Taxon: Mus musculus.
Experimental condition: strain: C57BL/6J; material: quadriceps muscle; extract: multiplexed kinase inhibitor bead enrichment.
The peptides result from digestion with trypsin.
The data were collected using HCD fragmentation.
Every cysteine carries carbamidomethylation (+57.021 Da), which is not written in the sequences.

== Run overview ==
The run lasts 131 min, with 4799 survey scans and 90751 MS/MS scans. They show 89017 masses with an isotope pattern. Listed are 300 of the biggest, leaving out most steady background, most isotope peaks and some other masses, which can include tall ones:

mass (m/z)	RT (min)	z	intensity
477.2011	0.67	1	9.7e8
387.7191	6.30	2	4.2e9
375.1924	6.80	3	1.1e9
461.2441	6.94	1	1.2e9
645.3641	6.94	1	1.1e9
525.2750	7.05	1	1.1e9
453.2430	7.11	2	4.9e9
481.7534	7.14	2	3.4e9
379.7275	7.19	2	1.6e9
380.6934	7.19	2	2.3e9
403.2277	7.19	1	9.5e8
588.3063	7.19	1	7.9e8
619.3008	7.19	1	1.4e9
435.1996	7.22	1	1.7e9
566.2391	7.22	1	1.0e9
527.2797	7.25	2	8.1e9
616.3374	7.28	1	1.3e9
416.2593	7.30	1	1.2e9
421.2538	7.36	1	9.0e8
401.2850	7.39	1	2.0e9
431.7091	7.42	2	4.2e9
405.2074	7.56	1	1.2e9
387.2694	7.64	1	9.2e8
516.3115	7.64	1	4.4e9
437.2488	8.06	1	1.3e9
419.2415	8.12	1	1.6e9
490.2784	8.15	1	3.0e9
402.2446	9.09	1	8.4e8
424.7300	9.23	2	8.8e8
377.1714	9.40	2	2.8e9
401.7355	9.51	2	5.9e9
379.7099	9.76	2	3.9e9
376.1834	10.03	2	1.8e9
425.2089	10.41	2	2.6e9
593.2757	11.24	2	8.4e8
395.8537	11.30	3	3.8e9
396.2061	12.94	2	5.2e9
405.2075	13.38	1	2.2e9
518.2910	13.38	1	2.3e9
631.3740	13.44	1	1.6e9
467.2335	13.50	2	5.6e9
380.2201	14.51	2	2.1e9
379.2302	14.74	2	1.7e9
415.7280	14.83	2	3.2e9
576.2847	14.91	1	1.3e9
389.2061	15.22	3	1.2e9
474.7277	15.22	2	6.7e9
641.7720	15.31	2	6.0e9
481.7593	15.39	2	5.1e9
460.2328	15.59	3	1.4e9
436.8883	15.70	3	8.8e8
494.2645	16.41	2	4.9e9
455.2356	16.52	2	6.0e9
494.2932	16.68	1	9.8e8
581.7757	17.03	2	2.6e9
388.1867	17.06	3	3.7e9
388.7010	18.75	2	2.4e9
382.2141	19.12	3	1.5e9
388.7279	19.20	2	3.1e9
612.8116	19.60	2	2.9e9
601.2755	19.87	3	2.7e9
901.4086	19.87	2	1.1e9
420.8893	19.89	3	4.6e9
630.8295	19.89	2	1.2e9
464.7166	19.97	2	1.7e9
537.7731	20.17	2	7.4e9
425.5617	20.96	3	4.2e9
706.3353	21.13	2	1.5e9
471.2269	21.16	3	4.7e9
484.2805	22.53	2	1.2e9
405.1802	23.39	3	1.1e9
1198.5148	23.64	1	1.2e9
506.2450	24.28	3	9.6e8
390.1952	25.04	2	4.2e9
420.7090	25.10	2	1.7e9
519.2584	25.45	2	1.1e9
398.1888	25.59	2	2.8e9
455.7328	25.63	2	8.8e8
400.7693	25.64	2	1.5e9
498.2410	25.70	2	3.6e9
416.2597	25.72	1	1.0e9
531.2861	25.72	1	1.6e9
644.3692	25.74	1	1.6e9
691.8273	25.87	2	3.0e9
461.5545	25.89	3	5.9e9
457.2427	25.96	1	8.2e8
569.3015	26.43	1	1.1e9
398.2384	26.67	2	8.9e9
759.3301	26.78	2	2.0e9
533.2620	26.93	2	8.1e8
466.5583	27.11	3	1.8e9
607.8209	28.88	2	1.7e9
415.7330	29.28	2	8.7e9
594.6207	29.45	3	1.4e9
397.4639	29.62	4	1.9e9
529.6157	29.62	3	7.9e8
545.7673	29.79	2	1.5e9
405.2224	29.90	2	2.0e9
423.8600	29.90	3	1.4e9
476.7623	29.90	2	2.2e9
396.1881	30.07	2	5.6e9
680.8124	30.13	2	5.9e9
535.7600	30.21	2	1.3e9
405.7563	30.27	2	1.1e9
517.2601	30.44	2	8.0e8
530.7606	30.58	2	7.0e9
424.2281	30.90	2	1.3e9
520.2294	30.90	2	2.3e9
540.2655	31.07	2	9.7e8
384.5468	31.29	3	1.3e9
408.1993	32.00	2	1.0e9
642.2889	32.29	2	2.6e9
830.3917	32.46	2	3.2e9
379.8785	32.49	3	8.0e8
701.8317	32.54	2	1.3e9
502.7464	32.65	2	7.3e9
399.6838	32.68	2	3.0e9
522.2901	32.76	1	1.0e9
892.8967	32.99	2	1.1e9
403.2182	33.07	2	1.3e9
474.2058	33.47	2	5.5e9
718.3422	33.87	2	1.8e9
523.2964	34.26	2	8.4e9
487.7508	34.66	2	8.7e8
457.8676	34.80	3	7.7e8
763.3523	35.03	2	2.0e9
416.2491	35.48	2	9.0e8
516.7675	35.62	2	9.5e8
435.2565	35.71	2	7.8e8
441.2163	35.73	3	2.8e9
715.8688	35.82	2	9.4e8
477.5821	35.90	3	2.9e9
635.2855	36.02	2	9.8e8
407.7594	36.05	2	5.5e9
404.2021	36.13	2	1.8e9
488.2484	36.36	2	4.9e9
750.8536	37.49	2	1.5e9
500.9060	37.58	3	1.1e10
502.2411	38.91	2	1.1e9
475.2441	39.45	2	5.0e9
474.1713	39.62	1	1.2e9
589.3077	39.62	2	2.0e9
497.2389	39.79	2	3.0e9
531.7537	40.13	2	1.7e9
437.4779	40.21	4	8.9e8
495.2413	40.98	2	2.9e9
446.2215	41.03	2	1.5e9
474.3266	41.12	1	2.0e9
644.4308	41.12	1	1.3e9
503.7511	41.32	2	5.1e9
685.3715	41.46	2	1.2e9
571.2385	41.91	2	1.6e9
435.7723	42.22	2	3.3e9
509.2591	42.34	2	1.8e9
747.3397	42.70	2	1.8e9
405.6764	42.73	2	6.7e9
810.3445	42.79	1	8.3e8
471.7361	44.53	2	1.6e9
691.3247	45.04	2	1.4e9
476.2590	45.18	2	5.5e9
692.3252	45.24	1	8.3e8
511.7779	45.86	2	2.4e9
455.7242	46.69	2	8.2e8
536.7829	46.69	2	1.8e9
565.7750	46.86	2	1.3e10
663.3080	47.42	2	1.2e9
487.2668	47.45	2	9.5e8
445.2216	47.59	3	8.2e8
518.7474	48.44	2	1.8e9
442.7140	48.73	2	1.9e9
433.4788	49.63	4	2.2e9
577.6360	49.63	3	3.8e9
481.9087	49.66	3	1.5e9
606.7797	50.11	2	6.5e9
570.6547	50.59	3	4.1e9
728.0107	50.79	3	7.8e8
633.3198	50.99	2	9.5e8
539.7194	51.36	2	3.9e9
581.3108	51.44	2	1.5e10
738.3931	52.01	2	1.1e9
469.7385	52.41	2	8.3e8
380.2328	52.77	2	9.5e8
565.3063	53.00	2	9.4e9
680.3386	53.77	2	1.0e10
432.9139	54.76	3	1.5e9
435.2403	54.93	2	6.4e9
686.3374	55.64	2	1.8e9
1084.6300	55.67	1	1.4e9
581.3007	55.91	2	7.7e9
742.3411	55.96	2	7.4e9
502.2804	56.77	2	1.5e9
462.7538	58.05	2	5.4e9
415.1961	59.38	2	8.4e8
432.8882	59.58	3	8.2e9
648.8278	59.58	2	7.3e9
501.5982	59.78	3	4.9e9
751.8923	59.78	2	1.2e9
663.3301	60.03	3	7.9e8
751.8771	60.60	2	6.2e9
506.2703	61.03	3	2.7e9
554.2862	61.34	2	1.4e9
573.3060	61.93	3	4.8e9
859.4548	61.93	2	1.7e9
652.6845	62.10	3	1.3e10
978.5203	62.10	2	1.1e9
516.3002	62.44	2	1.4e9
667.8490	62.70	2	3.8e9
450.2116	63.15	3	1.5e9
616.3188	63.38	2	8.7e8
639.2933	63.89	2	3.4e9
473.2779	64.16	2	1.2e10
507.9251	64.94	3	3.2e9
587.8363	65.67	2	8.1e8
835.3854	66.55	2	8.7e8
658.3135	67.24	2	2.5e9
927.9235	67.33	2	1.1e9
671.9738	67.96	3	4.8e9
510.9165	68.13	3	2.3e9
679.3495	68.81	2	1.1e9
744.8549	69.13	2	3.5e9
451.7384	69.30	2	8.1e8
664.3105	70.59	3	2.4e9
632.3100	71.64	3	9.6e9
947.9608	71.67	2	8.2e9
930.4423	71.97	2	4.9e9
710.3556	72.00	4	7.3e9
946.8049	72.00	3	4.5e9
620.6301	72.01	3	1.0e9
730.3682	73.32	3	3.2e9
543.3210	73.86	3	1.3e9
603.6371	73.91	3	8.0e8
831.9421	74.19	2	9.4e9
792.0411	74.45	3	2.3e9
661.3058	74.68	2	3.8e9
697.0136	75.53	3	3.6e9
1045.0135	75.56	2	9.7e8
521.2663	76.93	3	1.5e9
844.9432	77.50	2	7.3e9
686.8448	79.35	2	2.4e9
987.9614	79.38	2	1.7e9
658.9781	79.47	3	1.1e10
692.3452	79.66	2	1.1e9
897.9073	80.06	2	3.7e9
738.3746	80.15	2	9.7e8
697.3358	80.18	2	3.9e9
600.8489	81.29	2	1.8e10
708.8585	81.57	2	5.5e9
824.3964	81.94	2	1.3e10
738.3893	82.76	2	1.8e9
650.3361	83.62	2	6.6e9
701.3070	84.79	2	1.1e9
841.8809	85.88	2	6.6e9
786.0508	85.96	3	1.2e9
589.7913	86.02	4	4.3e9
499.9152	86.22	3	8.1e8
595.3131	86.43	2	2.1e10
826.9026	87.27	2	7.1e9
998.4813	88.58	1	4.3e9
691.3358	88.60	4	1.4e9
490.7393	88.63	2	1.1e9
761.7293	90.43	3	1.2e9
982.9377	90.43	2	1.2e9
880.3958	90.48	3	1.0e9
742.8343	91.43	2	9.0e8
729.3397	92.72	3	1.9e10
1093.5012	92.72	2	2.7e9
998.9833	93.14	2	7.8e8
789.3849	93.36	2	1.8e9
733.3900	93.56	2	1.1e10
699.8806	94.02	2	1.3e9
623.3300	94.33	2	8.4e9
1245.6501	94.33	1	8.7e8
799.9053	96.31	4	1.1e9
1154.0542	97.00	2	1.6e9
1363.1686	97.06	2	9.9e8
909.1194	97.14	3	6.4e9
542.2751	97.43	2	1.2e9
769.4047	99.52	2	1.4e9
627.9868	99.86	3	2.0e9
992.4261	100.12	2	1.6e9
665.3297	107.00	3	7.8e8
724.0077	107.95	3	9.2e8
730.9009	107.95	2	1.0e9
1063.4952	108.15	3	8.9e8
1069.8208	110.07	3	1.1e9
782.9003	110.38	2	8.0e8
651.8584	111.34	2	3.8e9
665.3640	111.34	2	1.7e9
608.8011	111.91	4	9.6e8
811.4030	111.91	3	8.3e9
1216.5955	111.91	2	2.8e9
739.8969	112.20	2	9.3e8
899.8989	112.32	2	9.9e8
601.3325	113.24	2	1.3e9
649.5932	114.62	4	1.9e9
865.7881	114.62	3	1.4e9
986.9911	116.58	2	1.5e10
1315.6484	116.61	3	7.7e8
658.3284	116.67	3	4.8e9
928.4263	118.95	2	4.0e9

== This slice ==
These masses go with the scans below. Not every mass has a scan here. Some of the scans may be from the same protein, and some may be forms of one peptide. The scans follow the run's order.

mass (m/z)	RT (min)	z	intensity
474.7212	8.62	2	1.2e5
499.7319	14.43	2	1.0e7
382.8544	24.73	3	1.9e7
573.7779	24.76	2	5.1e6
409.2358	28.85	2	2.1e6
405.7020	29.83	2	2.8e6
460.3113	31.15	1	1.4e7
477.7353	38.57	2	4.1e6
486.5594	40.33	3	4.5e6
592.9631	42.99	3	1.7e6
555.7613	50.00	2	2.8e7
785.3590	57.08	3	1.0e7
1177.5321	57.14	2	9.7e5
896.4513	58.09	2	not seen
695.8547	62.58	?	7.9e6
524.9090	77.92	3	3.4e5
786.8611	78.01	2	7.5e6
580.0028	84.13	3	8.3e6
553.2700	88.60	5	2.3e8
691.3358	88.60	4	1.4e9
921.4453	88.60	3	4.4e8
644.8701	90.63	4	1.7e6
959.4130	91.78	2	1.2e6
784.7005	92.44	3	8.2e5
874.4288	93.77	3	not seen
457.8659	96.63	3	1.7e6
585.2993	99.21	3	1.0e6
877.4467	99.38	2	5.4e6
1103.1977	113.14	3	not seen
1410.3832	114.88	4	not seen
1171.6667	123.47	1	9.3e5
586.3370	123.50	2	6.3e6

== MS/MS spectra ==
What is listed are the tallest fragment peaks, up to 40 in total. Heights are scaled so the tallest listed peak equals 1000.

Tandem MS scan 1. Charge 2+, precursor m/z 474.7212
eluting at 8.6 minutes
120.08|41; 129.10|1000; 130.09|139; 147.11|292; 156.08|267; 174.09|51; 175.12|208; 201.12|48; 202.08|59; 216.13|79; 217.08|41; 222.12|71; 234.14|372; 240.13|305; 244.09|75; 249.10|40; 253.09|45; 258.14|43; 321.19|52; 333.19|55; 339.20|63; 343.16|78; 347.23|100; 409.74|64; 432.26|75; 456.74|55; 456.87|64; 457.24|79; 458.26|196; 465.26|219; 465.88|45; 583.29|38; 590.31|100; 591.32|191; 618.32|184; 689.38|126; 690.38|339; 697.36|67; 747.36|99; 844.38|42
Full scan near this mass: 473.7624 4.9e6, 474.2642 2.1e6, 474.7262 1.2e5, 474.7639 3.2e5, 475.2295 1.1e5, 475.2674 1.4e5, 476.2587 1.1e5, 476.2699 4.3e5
Proposed peptide: NSEGEVTGR
Probability correct: 90%
Close rivals: none in contention
From: Gamma-sarcoglycan (Sgcg, P82348)
Fragment matches: y1 175.12; y6 618.32; y7 747.36; y4 432.26; b2 202.08; y3 333.19; a2 174.09

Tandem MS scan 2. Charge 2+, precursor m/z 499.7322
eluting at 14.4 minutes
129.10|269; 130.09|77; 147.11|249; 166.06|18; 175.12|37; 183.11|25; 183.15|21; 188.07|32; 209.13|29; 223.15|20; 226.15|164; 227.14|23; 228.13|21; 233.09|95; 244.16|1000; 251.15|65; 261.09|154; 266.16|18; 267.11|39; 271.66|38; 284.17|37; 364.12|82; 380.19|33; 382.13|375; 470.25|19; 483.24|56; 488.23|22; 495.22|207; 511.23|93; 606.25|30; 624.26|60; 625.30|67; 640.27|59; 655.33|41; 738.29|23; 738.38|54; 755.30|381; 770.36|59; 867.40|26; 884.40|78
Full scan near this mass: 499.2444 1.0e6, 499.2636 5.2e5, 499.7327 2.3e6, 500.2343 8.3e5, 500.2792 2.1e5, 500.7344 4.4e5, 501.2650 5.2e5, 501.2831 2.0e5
Proposed peptide: MEIHEDPK
Probability correct: 99%
Close rivals: none in contention
From: Myosin-binding protein C, fast-type (Mybpc2, Q5XKE0)
Fragment matches: y2 244.16; b6 755.30; internal HED 382.13; y1-H2O 129.10; y1 147.11; internal IHED 495.22; y2-H2O 226.15; b2 261.09; a2 233.09; b4 511.23; internal HED-H2O 364.12; y1-NH3 130.09; y5 625.30; internal IH 251.15; b5 640.27; a4 483.24; y6 738.38; internal HE 267.11; internal EIH 380.19; y2-NH3 227.14; y4 488.23; internal IH-CO 223.15
Probable second peptide in the scan: INDGQWHK (2+), giving b2 228.13; y2 284.17; y3 470.25; y5 655.33; y6 770.36; y7 884.40

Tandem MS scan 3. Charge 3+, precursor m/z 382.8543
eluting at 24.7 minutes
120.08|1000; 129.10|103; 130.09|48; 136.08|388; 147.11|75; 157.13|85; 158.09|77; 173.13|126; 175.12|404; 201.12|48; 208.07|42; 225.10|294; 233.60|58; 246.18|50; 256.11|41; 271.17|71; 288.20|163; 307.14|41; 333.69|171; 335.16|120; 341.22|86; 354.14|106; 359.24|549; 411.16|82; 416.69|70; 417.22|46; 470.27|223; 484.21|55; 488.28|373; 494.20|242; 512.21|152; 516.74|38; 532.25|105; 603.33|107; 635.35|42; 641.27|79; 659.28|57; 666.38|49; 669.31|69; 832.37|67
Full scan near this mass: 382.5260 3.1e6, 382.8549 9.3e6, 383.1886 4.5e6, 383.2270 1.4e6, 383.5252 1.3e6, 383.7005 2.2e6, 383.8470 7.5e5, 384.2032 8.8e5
Proposed peptide: SHEGTFEAIR
Probability correct: 99%
Close rivals: none in contention
From: Collagen alpha-2(VI) chain (Col6a2, Q02788)
Fragment matches: Imm-F 120.08; y3 359.24; y1 175.12; y4 488.28; b2 225.10; b5-H2O 494.20; y4-H2O 470.27; y2 288.20; b5 512.21; b3 354.14; b4 411.16; b6-H2O 641.27; y1-NH3 158.09; y2-NH3 271.17; b6 659.28; a5 484.21; y5 635.35

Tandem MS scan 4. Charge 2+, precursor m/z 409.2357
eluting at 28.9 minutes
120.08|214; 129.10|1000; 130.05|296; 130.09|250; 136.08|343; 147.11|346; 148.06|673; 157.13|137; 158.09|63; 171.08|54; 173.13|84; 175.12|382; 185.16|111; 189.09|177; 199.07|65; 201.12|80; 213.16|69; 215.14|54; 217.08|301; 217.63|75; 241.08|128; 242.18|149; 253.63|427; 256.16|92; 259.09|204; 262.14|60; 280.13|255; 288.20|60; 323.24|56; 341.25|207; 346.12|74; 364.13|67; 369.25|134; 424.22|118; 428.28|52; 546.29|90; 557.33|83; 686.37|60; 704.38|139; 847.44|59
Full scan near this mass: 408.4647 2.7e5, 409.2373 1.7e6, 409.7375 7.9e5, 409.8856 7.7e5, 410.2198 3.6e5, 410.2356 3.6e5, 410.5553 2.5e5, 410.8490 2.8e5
Proposed peptide: VLKISEE
Probability correct: 90%
Close rivals: none in contention
From: Astrocytic phosphoprotein PEA-15 (Pea15, Q62048)
Fragment matches: y1 148.06; y1-H2O 130.05; b3 341.25; y2-H2O 259.09; a2 185.16; y3-H2O 346.12; b2 213.16; y3 364.13; b3-H2O 323.24

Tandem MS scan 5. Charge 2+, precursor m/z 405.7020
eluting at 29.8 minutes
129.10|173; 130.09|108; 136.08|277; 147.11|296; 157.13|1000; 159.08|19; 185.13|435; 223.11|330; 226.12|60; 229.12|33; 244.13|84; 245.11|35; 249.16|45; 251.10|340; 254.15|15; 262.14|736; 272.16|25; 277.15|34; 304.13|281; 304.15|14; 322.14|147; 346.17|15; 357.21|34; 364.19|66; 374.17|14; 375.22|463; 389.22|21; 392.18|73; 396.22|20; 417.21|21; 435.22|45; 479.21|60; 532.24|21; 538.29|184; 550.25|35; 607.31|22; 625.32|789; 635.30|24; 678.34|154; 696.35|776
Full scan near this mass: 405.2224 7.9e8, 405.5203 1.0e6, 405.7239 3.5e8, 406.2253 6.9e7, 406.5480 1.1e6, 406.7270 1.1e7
Proposed peptide: no peptide assigned

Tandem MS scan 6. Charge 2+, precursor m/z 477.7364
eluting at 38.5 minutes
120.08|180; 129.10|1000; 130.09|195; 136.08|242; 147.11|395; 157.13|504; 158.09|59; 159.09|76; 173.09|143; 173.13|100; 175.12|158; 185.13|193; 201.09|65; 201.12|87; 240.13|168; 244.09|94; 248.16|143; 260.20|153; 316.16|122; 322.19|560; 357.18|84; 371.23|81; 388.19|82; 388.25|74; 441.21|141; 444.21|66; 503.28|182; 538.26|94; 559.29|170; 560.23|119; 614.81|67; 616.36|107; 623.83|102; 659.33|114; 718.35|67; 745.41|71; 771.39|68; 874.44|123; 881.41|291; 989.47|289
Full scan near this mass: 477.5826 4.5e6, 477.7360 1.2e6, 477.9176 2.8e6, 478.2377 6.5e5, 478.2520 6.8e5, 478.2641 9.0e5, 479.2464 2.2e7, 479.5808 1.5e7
Proposed peptide: KELM[Oxidation]DFR
Probability correct: 95%
Close rivals: none in contention
From: Immunoglobulin-like and fibronectin type III domain-containing protein 1 (Igfn1, Q3KNY0)
Fragment matches: y2 322.19; Imm-F 120.08; b2-H2O 240.13; y1 175.12; b3 371.23; y1-NH3 158.09
Probable second peptide in the scan: IAEKDEEIDQLK (3+), giving y1 147.11; b2 185.13; y2 260.20; y3 388.25; y4 503.28; y5 616.36; y6 745.41; y8 989.47

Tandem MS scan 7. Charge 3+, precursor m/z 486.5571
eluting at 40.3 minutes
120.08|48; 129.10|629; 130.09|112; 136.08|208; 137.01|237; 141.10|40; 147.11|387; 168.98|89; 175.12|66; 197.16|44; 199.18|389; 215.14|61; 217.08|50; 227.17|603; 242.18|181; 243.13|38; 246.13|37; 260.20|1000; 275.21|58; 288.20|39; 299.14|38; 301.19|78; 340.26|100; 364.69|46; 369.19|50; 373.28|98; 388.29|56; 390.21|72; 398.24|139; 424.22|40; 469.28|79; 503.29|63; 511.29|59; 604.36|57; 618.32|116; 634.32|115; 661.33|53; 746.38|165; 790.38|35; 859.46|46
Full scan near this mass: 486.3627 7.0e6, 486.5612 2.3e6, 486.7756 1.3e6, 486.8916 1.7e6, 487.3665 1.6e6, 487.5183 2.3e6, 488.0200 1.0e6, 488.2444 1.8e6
Proposed peptide: no peptide assigned

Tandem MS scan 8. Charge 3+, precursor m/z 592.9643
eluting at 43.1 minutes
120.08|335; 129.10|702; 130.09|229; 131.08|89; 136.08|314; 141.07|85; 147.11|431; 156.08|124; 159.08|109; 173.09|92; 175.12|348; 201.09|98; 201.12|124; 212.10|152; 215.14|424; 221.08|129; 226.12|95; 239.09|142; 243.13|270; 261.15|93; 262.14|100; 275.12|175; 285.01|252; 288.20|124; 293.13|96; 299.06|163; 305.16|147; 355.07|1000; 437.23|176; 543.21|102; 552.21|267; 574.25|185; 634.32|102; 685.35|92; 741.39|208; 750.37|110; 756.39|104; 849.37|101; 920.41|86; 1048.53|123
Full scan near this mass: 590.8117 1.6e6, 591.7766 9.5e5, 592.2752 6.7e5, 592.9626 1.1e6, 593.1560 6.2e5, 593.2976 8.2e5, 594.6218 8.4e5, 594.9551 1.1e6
Proposed peptide: LEEAGGATSAQIEMNKK
Probability correct: 50%
Close rivals: none in contention
From: Myosin-4 (Myh4, Q5SX39) (or a close relative), if the peptide is right
Fragment matches: y1-H2O 129.10; y1 147.11; a2 215.14; b2 243.13; y1-NH3 130.09; y7-NH3^2+ 437.23; y9 1048.53

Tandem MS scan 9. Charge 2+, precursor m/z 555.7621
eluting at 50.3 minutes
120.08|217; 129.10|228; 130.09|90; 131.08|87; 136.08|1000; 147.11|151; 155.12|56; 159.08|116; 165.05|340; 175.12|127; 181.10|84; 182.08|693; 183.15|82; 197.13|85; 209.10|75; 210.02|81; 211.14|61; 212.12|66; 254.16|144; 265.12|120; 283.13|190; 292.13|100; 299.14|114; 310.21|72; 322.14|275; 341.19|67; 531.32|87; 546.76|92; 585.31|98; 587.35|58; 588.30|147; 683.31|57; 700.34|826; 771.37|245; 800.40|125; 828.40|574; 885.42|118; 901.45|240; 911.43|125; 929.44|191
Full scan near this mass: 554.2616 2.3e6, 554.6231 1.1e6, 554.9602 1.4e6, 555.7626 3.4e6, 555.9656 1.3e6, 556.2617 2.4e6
Proposed peptide: RPSPFDAGTY
Probability correct: 99%
Close rivals: none in contention
From: Myosin-binding protein C, fast-type (Mybpc2, Q5XKE0)
Fragment matches: Imm-Y 136.08; b6 700.34; y1 182.08; b8 828.40; y3-H2O 322.14; b7 771.37; a9 901.45; Imm-F 120.08; b9 929.44; y2 283.13; b2 254.16; a8 800.40; b9-H2O 911.43; y2-H2O 265.12; internal GT 159.08; b5 585.31; p-H2O^2+ 546.76; internal GT-CO 131.08; b3 341.19; b6-NH3 683.31

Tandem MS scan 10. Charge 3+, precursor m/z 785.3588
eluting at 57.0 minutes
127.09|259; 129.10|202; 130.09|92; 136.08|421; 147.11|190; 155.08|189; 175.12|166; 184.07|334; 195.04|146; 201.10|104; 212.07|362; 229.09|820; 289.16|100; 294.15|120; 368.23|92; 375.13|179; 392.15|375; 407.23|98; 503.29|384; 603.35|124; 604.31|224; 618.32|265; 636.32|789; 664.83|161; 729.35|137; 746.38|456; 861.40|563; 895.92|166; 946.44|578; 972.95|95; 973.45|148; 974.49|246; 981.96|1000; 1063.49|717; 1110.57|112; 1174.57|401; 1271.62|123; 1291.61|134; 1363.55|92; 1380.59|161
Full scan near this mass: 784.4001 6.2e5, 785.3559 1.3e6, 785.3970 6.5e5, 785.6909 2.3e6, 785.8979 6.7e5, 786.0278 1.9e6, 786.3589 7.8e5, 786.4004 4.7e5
Proposed peptide: NNYATMRPDSTEIDQDTINR
Probability correct: 99%
Close rivals: none in contention
From: Collagen alpha-2(VI) chain (Col6a2, Q02788)
Fragment matches: y17^2+ 981.96; b2 229.09; y18^2+ 1063.49; y16^2+ 946.44; y7 861.40; y6 746.38; Imm-Y 136.08; y4 503.29; b3 392.15; b2-NH3 212.07; y5 618.32; y8 974.49; b3-NH3 375.13; y1 175.12; y15^2+ 895.92; b12 1380.59; y17-NH3^2+ 973.45; y6-NH3 729.35; y11 1291.61; a2 201.10; y2 289.16; y17-H2O^2+ 972.95; b12-NH3 1363.55
Probable second peptide in the scan: AGIGPPSDASNPVLM[Oxidation]K (2+), giving y1 147.11; y2 294.15; y3 407.23; y5 603.35; y11 1174.57; y12 1271.62

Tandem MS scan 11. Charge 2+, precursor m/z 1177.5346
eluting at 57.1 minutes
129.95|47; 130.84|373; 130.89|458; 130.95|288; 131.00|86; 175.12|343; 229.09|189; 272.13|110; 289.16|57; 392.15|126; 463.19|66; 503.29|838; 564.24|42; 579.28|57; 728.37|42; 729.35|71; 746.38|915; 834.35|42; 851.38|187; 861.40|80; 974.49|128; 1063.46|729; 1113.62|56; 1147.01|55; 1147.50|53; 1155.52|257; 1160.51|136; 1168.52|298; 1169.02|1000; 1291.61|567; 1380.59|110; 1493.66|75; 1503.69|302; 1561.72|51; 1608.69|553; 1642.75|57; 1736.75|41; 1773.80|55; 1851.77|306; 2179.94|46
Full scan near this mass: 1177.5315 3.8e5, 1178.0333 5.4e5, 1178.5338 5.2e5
The same neutral mass as scan 10, at another charge and at about the same time. Shared peaks include scan 10's b12, y1, y2, y4, y6, y7, y8 and y11.
Proposed peptide: NNYATMRPDSTEIDQDTINR
Probability correct: 99%
Close rivals: none in contention
From: Collagen alpha-2(VI) chain (Col6a2, Q02788)
Fragment matches: p-NH3^2+ 1169.02; y6 746.38; y4 503.29; b9 1063.46; y11 1291.61; b14 1608.69; y1 175.12; b16 1851.77; y13 1503.69; p-H2O^2+ 1168.52; b2 229.09; b7 851.38; y8 974.49; b3 392.15; b12 1380.59; y2-NH3 272.13; y7 861.40; b13 1493.66; y6-NH3 729.35; b4 463.19; y2 289.16; y14-NH3 1642.75; y15-NH3 1773.80; b19 2179.94; b5 564.24; b7-NH3 834.35; y6-H2O 728.37; b15 1736.75

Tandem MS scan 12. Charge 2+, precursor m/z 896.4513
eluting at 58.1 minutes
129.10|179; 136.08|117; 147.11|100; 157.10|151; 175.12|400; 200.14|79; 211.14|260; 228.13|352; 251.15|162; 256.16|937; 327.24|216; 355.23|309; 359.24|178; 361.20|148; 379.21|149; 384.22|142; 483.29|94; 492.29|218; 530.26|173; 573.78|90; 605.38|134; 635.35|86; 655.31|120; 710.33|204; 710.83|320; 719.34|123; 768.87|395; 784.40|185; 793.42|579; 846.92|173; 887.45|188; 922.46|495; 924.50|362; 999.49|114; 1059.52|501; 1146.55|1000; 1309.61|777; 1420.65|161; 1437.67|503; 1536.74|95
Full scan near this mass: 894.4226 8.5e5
Against scan 3, this peptide measures about 645.35 Da heavier. Shared peaks include scan 3's y1, y3 and y5. Shifted by that mass: that scan's b3 to 999.49 (b9 here).
Proposed peptide: VGVVQYSHEGTFEAIR
Probability correct: 99%
Close rivals: none in contention
From: Collagen alpha-2(VI) chain (Col6a2, Q02788)
Fragment matches: y10 1146.55; b3 256.16; y11 1309.61; y7 793.42; y12 1437.67; y9 1059.52; y8 922.46; y1 175.12; y13^2+ 768.87; internal VQ 228.13; y12-NH3^2+ 710.83; b4 355.23; a4 327.24; y12-H2O^2+ 710.33; p-H2O^2+ 887.45; a2 129.10; y3 359.24; y9^2+ 530.26; y15^2+ 846.92; y12-NH3 1420.65; b2 157.10; internal GVVQ 384.22; y12^2+ 719.34; y11^2+ 655.31; Imm-Y 136.08; b9 999.49; y13 1536.74; b5 483.29; y10^2+ 573.78; y5 635.35; internal VQ-CO 200.14

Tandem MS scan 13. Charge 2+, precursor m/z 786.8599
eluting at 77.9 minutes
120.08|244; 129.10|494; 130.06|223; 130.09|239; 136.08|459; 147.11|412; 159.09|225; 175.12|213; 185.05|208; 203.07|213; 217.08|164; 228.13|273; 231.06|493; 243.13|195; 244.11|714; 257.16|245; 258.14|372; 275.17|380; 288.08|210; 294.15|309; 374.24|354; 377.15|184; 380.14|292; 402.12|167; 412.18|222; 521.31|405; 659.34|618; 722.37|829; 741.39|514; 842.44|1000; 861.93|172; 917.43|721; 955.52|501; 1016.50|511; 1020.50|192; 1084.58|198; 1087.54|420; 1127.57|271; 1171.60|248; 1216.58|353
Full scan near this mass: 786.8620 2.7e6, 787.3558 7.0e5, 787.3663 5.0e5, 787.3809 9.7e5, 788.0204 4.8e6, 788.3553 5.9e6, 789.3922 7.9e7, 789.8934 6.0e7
Proposed peptide: DDGNSEITGYFVQK
Probability correct: 99%
Close rivals: none in contention
From: Myosin-binding protein C, fast-type (Mybpc2, Q5XKE0)
Fragment matches: y7 842.44; y6 741.39; y8 955.52; y1-H2O 129.10; b2 231.06; Imm-Y 136.08; y1 147.11; y4 521.31; y2 275.17; y2-NH3 258.14; y3 374.24; internal VQ 228.13; y10 1171.60; y2-H2O 257.16; Imm-F 120.08; y1-NH3 130.09; a2 203.07; b3 288.08; internal EI 243.13; b4 402.12; internal SE 217.08

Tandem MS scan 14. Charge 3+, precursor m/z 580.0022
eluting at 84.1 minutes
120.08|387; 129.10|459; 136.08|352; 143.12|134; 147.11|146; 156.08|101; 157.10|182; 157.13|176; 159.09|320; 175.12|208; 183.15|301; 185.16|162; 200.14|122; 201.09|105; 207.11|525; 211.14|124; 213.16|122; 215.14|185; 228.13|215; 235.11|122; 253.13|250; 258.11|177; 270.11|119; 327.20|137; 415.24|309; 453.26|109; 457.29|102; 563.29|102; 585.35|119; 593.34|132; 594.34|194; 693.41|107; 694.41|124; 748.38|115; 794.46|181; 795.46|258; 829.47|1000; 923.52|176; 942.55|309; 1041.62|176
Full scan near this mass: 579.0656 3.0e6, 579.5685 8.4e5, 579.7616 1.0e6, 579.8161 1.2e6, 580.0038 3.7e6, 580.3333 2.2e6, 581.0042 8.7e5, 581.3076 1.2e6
Proposed peptide: VGEALNLVIPFQGKPR
Probability correct: 90%
Close rivals: none in contention
From: Myosin-binding protein C, fast-type (Mybpc2, Q5XKE0)
Fragment matches: y7 829.47; a2 129.10; Imm-F 120.08; y7^2+ 415.24; y8 942.55; y1 175.12; b2 157.10; internal GEA 258.11; y9 1041.62; internal NLV 327.20; y5 585.35; y4 457.29

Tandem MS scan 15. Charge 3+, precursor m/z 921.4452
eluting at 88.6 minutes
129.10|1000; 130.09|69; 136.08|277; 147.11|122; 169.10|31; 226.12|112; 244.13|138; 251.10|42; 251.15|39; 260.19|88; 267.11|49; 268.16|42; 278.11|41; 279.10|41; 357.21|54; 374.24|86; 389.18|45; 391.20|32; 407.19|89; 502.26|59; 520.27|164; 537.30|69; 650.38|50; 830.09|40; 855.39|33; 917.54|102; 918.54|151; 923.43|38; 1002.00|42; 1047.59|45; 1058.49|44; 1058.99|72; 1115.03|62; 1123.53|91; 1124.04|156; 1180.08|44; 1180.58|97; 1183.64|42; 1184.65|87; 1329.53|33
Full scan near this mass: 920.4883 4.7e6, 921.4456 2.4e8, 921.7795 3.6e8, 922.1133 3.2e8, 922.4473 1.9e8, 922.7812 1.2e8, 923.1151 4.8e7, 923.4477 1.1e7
Proposed peptide: YDKIEDMAMMTHLHEPAVLYNLK
Probability correct: 90%
Close rivals: none in contention
From: Myosin-4 (Myh4, Q5SX39) (or a close relative)
Fragment matches: y1-H2O 129.10; Imm-Y 136.08; b4 520.27; y1 147.11; y8 917.54; b3 407.19; y2 260.19; y3 374.24; y4 537.30; y1-NH3 130.09; b4-H2O 502.26; y3-NH3 357.21; y5 650.38; b3-H2O 389.18; y10 1183.64; a2 251.10; internal PAV 268.16; b2 279.10; internal LYN 391.20

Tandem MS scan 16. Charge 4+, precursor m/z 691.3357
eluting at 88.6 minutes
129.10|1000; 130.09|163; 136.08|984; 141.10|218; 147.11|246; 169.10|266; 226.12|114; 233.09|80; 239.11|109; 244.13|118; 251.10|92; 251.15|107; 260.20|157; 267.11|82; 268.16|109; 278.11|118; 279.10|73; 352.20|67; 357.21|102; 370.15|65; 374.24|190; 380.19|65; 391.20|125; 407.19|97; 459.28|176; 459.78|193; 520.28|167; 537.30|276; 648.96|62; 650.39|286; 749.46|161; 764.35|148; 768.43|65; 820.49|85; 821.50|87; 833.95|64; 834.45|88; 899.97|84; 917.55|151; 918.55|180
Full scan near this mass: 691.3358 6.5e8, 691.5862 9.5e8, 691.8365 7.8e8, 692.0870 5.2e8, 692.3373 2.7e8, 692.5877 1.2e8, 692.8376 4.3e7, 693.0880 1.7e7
Proposed peptide: unassigned

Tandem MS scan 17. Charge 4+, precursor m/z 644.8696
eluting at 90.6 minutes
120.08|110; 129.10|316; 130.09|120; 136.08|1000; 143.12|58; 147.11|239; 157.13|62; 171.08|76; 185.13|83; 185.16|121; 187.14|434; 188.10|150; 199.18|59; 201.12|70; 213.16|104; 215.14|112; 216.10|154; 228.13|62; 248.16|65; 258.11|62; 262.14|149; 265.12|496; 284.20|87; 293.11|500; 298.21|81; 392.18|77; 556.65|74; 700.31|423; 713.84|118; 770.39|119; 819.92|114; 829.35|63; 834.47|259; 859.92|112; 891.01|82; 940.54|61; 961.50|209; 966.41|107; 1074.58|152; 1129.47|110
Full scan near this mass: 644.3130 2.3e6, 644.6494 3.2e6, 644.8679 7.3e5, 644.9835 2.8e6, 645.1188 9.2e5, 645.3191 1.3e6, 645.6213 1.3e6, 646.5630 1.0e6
Proposed peptide: VGEALNLVIPFQGKPRPQVVWTK
Probability correct: 60%
Close rivals: none in contention
From: Myosin-binding protein C, fast-type (Mybpc2, Q5XKE0), if the peptide is right
Fragment matches: a2 129.10; y14^2+ 834.47; y1 147.11; y1-NH3 130.09; Imm-F 120.08; y15^2+ 891.01; y14^3+ 556.65; y2 248.16; y16^2+ 940.54
Probable second peptide in the scan: YEVLALLYHEPPEDDK (3+), giving y2 262.14; b2 293.11; b3 392.18; y6 700.31; y7 829.35; y8 966.41; y9 1129.47

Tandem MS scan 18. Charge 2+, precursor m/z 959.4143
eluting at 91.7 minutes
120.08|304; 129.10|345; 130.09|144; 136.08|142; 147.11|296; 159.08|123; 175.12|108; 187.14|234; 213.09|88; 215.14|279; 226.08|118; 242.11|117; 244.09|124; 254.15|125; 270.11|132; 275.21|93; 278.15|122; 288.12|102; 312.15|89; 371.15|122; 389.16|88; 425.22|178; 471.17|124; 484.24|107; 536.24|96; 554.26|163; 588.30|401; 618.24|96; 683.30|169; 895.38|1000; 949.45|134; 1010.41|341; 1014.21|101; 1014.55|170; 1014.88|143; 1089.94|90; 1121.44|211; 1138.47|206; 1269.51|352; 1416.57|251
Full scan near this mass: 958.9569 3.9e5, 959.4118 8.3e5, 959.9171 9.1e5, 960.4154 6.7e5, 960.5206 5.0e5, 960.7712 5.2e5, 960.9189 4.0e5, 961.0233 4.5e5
Proposed peptide: LTGTEFMQDPDEEFMK
Probability correct: 99%
Close rivals: none in contention
From: PDZ and LIM domain protein 7 (Pdlim7, Q3TJD7)
Fragment matches: y7 895.38; y10 1269.51; y1-H2O 129.10; y8 1010.41; Imm-F 120.08; y1 147.11; b2 215.14; y11 1416.57; a2 187.14; y9-NH3 1121.44; y9 1138.47; y3 425.22; y5 683.30; y4 554.26; y1-NH3 130.09; internal GTE-H2O 270.11; b3-H2O 254.15; internal QD 244.09; internal PDEE 471.17; internal TG 159.08; y2 278.15; b5-H2O 484.24; internal GTE 288.12; internal PDEEF 618.24; internal DP 213.09; internal TGTE 389.16

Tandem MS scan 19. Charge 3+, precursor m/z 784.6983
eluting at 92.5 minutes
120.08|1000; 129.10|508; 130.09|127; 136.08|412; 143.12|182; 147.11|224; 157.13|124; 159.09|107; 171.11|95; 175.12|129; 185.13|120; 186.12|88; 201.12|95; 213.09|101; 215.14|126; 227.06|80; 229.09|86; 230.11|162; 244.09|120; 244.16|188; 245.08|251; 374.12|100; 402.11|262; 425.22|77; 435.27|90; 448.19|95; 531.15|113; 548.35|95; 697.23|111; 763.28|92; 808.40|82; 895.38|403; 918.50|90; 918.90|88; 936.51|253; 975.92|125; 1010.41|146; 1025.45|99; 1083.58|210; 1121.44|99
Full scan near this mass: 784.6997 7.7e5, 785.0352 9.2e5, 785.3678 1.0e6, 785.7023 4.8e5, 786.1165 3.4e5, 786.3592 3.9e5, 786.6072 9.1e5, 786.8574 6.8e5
Compared with scan 18, this peptide measures about 434.26 Da heavier. The peaks in common include scan 18's y1, y3, y7 and y8.
Proposed peptide: ILAHLTGTEFMQDPDEEFMK
Probability correct: 90%
Close rivals: none in contention
From: PDZ and LIM domain protein 7 (Pdlim7, Q3TJD7)
Fragment matches: Imm-F 120.08; y1-H2O 129.10; y7 895.38; b9 936.51; internal DE 245.08; y1 147.11; b10 1083.58; y8 1010.41; y1-NH3 130.09; internal LT 215.14; internal LA-CO 157.13; internal LA 185.13; internal QD 244.09; internal DP 213.09; internal DEE 374.12; y9-NH3 1121.44; y7^2+ 448.19; b5 548.35; b4 435.27; b9-H2O 918.50; internal DE-H2O 227.06; y3 425.22

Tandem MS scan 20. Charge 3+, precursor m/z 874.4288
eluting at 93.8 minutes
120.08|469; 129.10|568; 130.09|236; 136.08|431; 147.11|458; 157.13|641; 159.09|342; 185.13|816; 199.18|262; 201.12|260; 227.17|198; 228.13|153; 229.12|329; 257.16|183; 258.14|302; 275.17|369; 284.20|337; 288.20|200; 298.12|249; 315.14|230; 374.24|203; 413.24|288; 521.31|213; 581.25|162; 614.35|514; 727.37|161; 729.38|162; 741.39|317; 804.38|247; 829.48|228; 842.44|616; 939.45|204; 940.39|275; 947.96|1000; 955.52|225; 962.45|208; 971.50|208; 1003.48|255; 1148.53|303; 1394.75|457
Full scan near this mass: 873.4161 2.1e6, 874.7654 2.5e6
Against scan 13, the neutral mass is about 1048.56 Da heavier. Shared peaks include that scan's y1, y2, y3, y4, y6, y7 and y8.
Proposed peptide: ALVEWQPPKDDGNSEITGYFVQK
Probability correct: 99%
Close rivals: none in contention
From: Myosin-binding protein C, fast-type (Mybpc2, Q5XKE0)
Fragment matches: y17^2+ 947.96; b2 185.13; a2 157.13; y7 842.44; y1-H2O 129.10; Imm-F 120.08; y1 147.11; Imm-Y 136.08; y2 275.17; Imm-W 159.09; b3 284.20; internal VE 229.12; y6 741.39; y2-NH3 258.14; b4 413.24; internal VE-CO 201.12; y18-NH3^2+ 1003.48; y1-NH3 130.09; internal WQ 315.14; y8 955.52; y4 521.31; y17-NH3^2+ 939.45; y3 374.24; y2-H2O 257.16; b6 727.37; internal VQ 228.13

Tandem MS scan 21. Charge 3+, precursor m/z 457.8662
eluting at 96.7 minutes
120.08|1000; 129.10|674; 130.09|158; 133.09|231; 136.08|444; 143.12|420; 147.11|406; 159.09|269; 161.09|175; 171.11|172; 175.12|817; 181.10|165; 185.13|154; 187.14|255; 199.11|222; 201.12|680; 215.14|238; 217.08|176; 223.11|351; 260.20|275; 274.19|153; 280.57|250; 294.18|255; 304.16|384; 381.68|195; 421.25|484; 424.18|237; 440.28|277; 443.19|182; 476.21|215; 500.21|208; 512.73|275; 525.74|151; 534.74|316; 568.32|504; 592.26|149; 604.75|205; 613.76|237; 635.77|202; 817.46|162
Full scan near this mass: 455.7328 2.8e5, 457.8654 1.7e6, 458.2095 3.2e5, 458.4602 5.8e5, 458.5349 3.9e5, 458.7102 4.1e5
Proposed peptide: TSDFDTVFFVR + a calcium ion in place of two protons (+37.947 Da) (site open)
Probability correct: 90%
Close rivals: none in contention
From: Myosin-binding protein C, fast-type (Mybpc2, Q5XKE0)
Fragment matches: Imm-F 120.08; y1 175.12; y4 568.32; y3 421.25; y8^2+ 534.74; y10^3+ 424.18; y10^2+ 635.77; a2 161.09; y2 274.19; y8-H2O^2+ 525.74; y9^2+ 592.26

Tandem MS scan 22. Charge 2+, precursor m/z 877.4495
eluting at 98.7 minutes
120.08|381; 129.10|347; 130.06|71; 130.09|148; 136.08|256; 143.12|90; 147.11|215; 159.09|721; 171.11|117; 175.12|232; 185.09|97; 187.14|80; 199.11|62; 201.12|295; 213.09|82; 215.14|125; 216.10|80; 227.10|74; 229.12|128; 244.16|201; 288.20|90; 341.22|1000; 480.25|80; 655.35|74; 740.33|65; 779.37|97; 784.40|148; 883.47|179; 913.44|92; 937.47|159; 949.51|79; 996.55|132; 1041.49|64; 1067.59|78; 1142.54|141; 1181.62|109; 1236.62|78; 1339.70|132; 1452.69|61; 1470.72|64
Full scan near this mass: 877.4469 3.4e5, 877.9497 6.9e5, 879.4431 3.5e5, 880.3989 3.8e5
Proposed peptide: EVWGTNALVEWQPPK
Probability correct: 99%
Close rivals: none in contention
From: Myosin-binding protein C, fast-type (Mybpc2, Q5XKE0)
Fragment matches: y3 341.22; Imm-W 159.09; y1-H2O 129.10; a2 201.12; y1 147.11; y2 244.16; y7 883.47; y6 784.40; y1-NH3 130.09; y12 1339.70; y8 996.55; b2 229.12; y10 1181.62; internal TN 216.10; y9 1067.59; y5 655.35; b7-H2O 740.33

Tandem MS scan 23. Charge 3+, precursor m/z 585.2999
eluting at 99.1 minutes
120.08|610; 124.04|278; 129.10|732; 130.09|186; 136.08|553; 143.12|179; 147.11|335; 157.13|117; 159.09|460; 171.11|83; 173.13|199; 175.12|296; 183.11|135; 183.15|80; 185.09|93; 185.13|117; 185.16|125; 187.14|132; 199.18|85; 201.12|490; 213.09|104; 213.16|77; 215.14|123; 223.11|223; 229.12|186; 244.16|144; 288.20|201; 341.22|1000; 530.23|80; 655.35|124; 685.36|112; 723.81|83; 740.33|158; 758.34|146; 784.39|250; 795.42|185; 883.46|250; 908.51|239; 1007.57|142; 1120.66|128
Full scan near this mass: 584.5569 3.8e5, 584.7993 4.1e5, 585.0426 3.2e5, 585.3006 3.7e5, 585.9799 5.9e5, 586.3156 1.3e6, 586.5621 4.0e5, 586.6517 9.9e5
The same neutral mass as scan 22, in a different charge state and at about the same time. The peaks in common include scan 22's b2, y1, y2, y3, y5, y6 and y7.
Proposed peptide: EVWGTNALVEWQPPK
Probability correct: 99%
Close rivals: none in contention
From: Myosin-binding protein C, fast-type (Mybpc2, Q5XKE0)
Fragment matches: y3 341.22; y1-H2O 129.10; a2 201.12; Imm-W 159.09; y1 147.11; y7 883.46; y6 784.39; y1-NH3 130.09; b2 229.12; b7-H2O 740.33; b7 758.34; y2 244.16; internal LV-CO 185.16; y5 655.35; internal AL-CO 157.13; internal AL 185.13; y3^2+ 171.11; internal LV 213.16
Probable second peptide in the scan: GM[Oxidation]GGAFVLVLYDEIKK (3+), giving y6 795.42; y7 908.51; y8 1007.57; y9 1120.66

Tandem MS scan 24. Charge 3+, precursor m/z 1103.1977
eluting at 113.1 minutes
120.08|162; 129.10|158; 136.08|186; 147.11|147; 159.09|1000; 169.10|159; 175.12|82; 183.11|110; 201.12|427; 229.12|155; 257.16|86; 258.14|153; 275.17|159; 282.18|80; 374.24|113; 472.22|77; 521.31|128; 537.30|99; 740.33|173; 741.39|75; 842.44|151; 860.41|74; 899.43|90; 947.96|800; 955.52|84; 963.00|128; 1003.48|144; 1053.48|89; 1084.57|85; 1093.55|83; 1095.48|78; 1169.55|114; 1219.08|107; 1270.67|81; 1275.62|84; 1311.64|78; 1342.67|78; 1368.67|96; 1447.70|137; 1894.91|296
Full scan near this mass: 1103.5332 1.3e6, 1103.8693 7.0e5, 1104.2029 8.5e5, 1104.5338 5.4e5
Relative to scan 20, this peptide measures about 686.31 Da heavier. Shared peaks include scan 20's y1, y2, y3, y4, y6, y7, y8 and y17^2+.
Proposed peptide: EVWGTNALVEWQPPKDDGNSEITGYFVQK
Probability correct: 99%
Close rivals: none in contention
From: Myosin-binding protein C, fast-type (Mybpc2, Q5XKE0)
Fragment matches: Imm-W 159.09; y17^2+ 947.96; a2 201.12; y17 1894.91; Imm-Y 136.08; b7-H2O 740.33; Imm-F 120.08; y2 275.17; y1-H2O 129.10; b2 229.12; y2-NH3 258.14; y7 842.44; y1 147.11; y4 521.31; y20^2+ 1169.55; y3 374.24; y21^2+ 1219.08; y16^2+ 899.43; y2-H2O 257.16; y9 1084.57; y22^2+ 1275.62; y8 955.52; y12 1342.67; b4 472.22; y6 741.39

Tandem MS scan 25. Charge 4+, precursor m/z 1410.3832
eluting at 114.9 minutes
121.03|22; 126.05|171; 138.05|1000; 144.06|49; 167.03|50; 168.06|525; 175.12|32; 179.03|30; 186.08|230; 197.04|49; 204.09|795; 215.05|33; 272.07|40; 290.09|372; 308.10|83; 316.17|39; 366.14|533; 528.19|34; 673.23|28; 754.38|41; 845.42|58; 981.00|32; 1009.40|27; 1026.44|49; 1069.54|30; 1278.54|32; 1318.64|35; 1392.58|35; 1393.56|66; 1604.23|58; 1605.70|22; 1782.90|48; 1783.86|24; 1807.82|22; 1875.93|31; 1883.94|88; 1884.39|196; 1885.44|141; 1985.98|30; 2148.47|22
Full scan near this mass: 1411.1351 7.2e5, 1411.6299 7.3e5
Proposed peptide: not identified

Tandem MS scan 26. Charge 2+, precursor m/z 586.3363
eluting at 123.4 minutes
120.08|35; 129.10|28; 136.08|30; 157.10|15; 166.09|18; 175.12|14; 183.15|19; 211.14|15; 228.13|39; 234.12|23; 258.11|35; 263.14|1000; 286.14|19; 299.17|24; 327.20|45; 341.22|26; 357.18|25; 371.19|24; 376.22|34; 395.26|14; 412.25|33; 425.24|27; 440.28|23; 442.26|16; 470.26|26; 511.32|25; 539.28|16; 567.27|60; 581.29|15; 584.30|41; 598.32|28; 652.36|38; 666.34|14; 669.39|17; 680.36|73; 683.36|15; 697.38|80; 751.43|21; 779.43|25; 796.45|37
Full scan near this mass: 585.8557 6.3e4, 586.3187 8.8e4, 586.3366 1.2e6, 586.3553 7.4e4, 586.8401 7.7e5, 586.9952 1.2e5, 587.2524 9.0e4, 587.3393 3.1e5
Compared with scan 14, this peptide measures about 566.33 Da lighter. Shared peaks include that scan's b2. Moved by the same mass: that scan's y7 to 263.14 (y2 here), y8 to 376.22 (y3 here).
Proposed peptide: VGEALNLVIPF
Probability correct: 99%
Close rivals: none in contention
From: Myosin-binding protein C, fast-type (Mybpc2, Q5XKE0)
Fragment matches: y2 263.14; b7 697.38; b7-NH3 680.36; b6-NH3 567.27; internal NLV 327.20; b6 584.30; internal LN 228.13; b8 796.45; Imm-F 120.08; internal GEA 258.11; y3 376.22; internal ALNL 412.25; a2 129.10; internal LNL 341.22; b5 470.26; b8-NH3 779.43; b4 357.18; internal ALN 299.17; internal GEAL 371.19; internal LNLV 440.28; b3 286.14; internal IP-CO 183.15; y1 166.09; a7 669.39; a5 442.26; b2 157.10; internal IP 211.14

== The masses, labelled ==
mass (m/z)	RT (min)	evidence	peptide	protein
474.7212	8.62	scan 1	NSEGEVTGR	Sgcg
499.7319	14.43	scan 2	MEIHEDPK	Mybpc2
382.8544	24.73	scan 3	SHEGTFEAIR	Col6a2
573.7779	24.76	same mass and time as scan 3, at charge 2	SHEGTFEAIR	Col6a2
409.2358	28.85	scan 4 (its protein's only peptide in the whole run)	VLKISEE	Pea15 (rests on one peptide)
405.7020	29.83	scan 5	no label	-
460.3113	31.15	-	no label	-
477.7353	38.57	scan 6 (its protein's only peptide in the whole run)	KELM[Oxidation]DFR	Igfn1 (rests on one peptide)
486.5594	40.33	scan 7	no label	-
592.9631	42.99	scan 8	LEEAGGATSAQIEMNKK (uncertain)	Myh4 (or a close relative), if the peptide is right
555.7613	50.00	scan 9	RPSPFDAGTY	Mybpc2
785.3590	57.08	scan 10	NNYATMRPDSTEIDQDTINR	Col6a2
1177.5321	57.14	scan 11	NNYATMRPDSTEIDQDTINR	Col6a2
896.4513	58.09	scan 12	VGVVQYSHEGTFEAIR	Col6a2
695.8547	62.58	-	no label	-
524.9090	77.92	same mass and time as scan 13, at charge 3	DDGNSEITGYFVQK	Mybpc2
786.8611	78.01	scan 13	DDGNSEITGYFVQK	Mybpc2
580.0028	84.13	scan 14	VGEALNLVIPFQGKPR	Mybpc2
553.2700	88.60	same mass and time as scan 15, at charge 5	YDKIEDMAMMTHLHEPAVLYNLK	Myh4 (or a close relative)
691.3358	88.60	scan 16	no label	-
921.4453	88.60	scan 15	YDKIEDMAMMTHLHEPAVLYNLK	Myh4 (or a close relative)
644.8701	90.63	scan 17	VGEALNLVIPFQGKPRPQVVWTK (uncertain)	Mybpc2, if the peptide is right
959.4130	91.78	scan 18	LTGTEFMQDPDEEFMK	Pdlim7
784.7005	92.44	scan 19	ILAHLTGTEFMQDPDEEFMK	Pdlim7
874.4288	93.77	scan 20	ALVEWQPPKDDGNSEITGYFVQK	Mybpc2
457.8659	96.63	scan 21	TSDFDTVFFVR and a calcium ion in place of two protons (+37.947 Da), position not fixed by the fragments	Mybpc2
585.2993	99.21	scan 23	EVWGTNALVEWQPPK	Mybpc2
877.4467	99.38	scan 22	EVWGTNALVEWQPPK	Mybpc2
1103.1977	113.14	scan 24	EVWGTNALVEWQPPKDDGNSEITGYFVQK	Mybpc2
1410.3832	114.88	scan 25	no label	-
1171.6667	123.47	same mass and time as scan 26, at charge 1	VGEALNLVIPF	Mybpc2
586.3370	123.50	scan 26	VGEALNLVIPF	Mybpc2

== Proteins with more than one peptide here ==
- Scans 2, 9, 13, 14, 20, 21, 22, 23, 24 and 26: 9 peptides of Myosin-binding protein C, fast-type (Mybpc2, Q5XKE0). These scans cover residues 849-864, 885-895, 938-966, 1081-1088 and 1104-1113 of its 1136 residues. Scan 17 may belong here too.
- Scans 3, 10, 11 and 12: 3 peptides of Collagen alpha-2(VI) chain (Col6a2, Q02788). These scans cover residues 229-248 and 675-690 of its 1034 residues.
- Scans 18 and 19: 2 peptides of PDZ and LIM domain protein 7 (Pdlim7, Q3TJD7). These scans cover residues 169-188 of its 457 residues.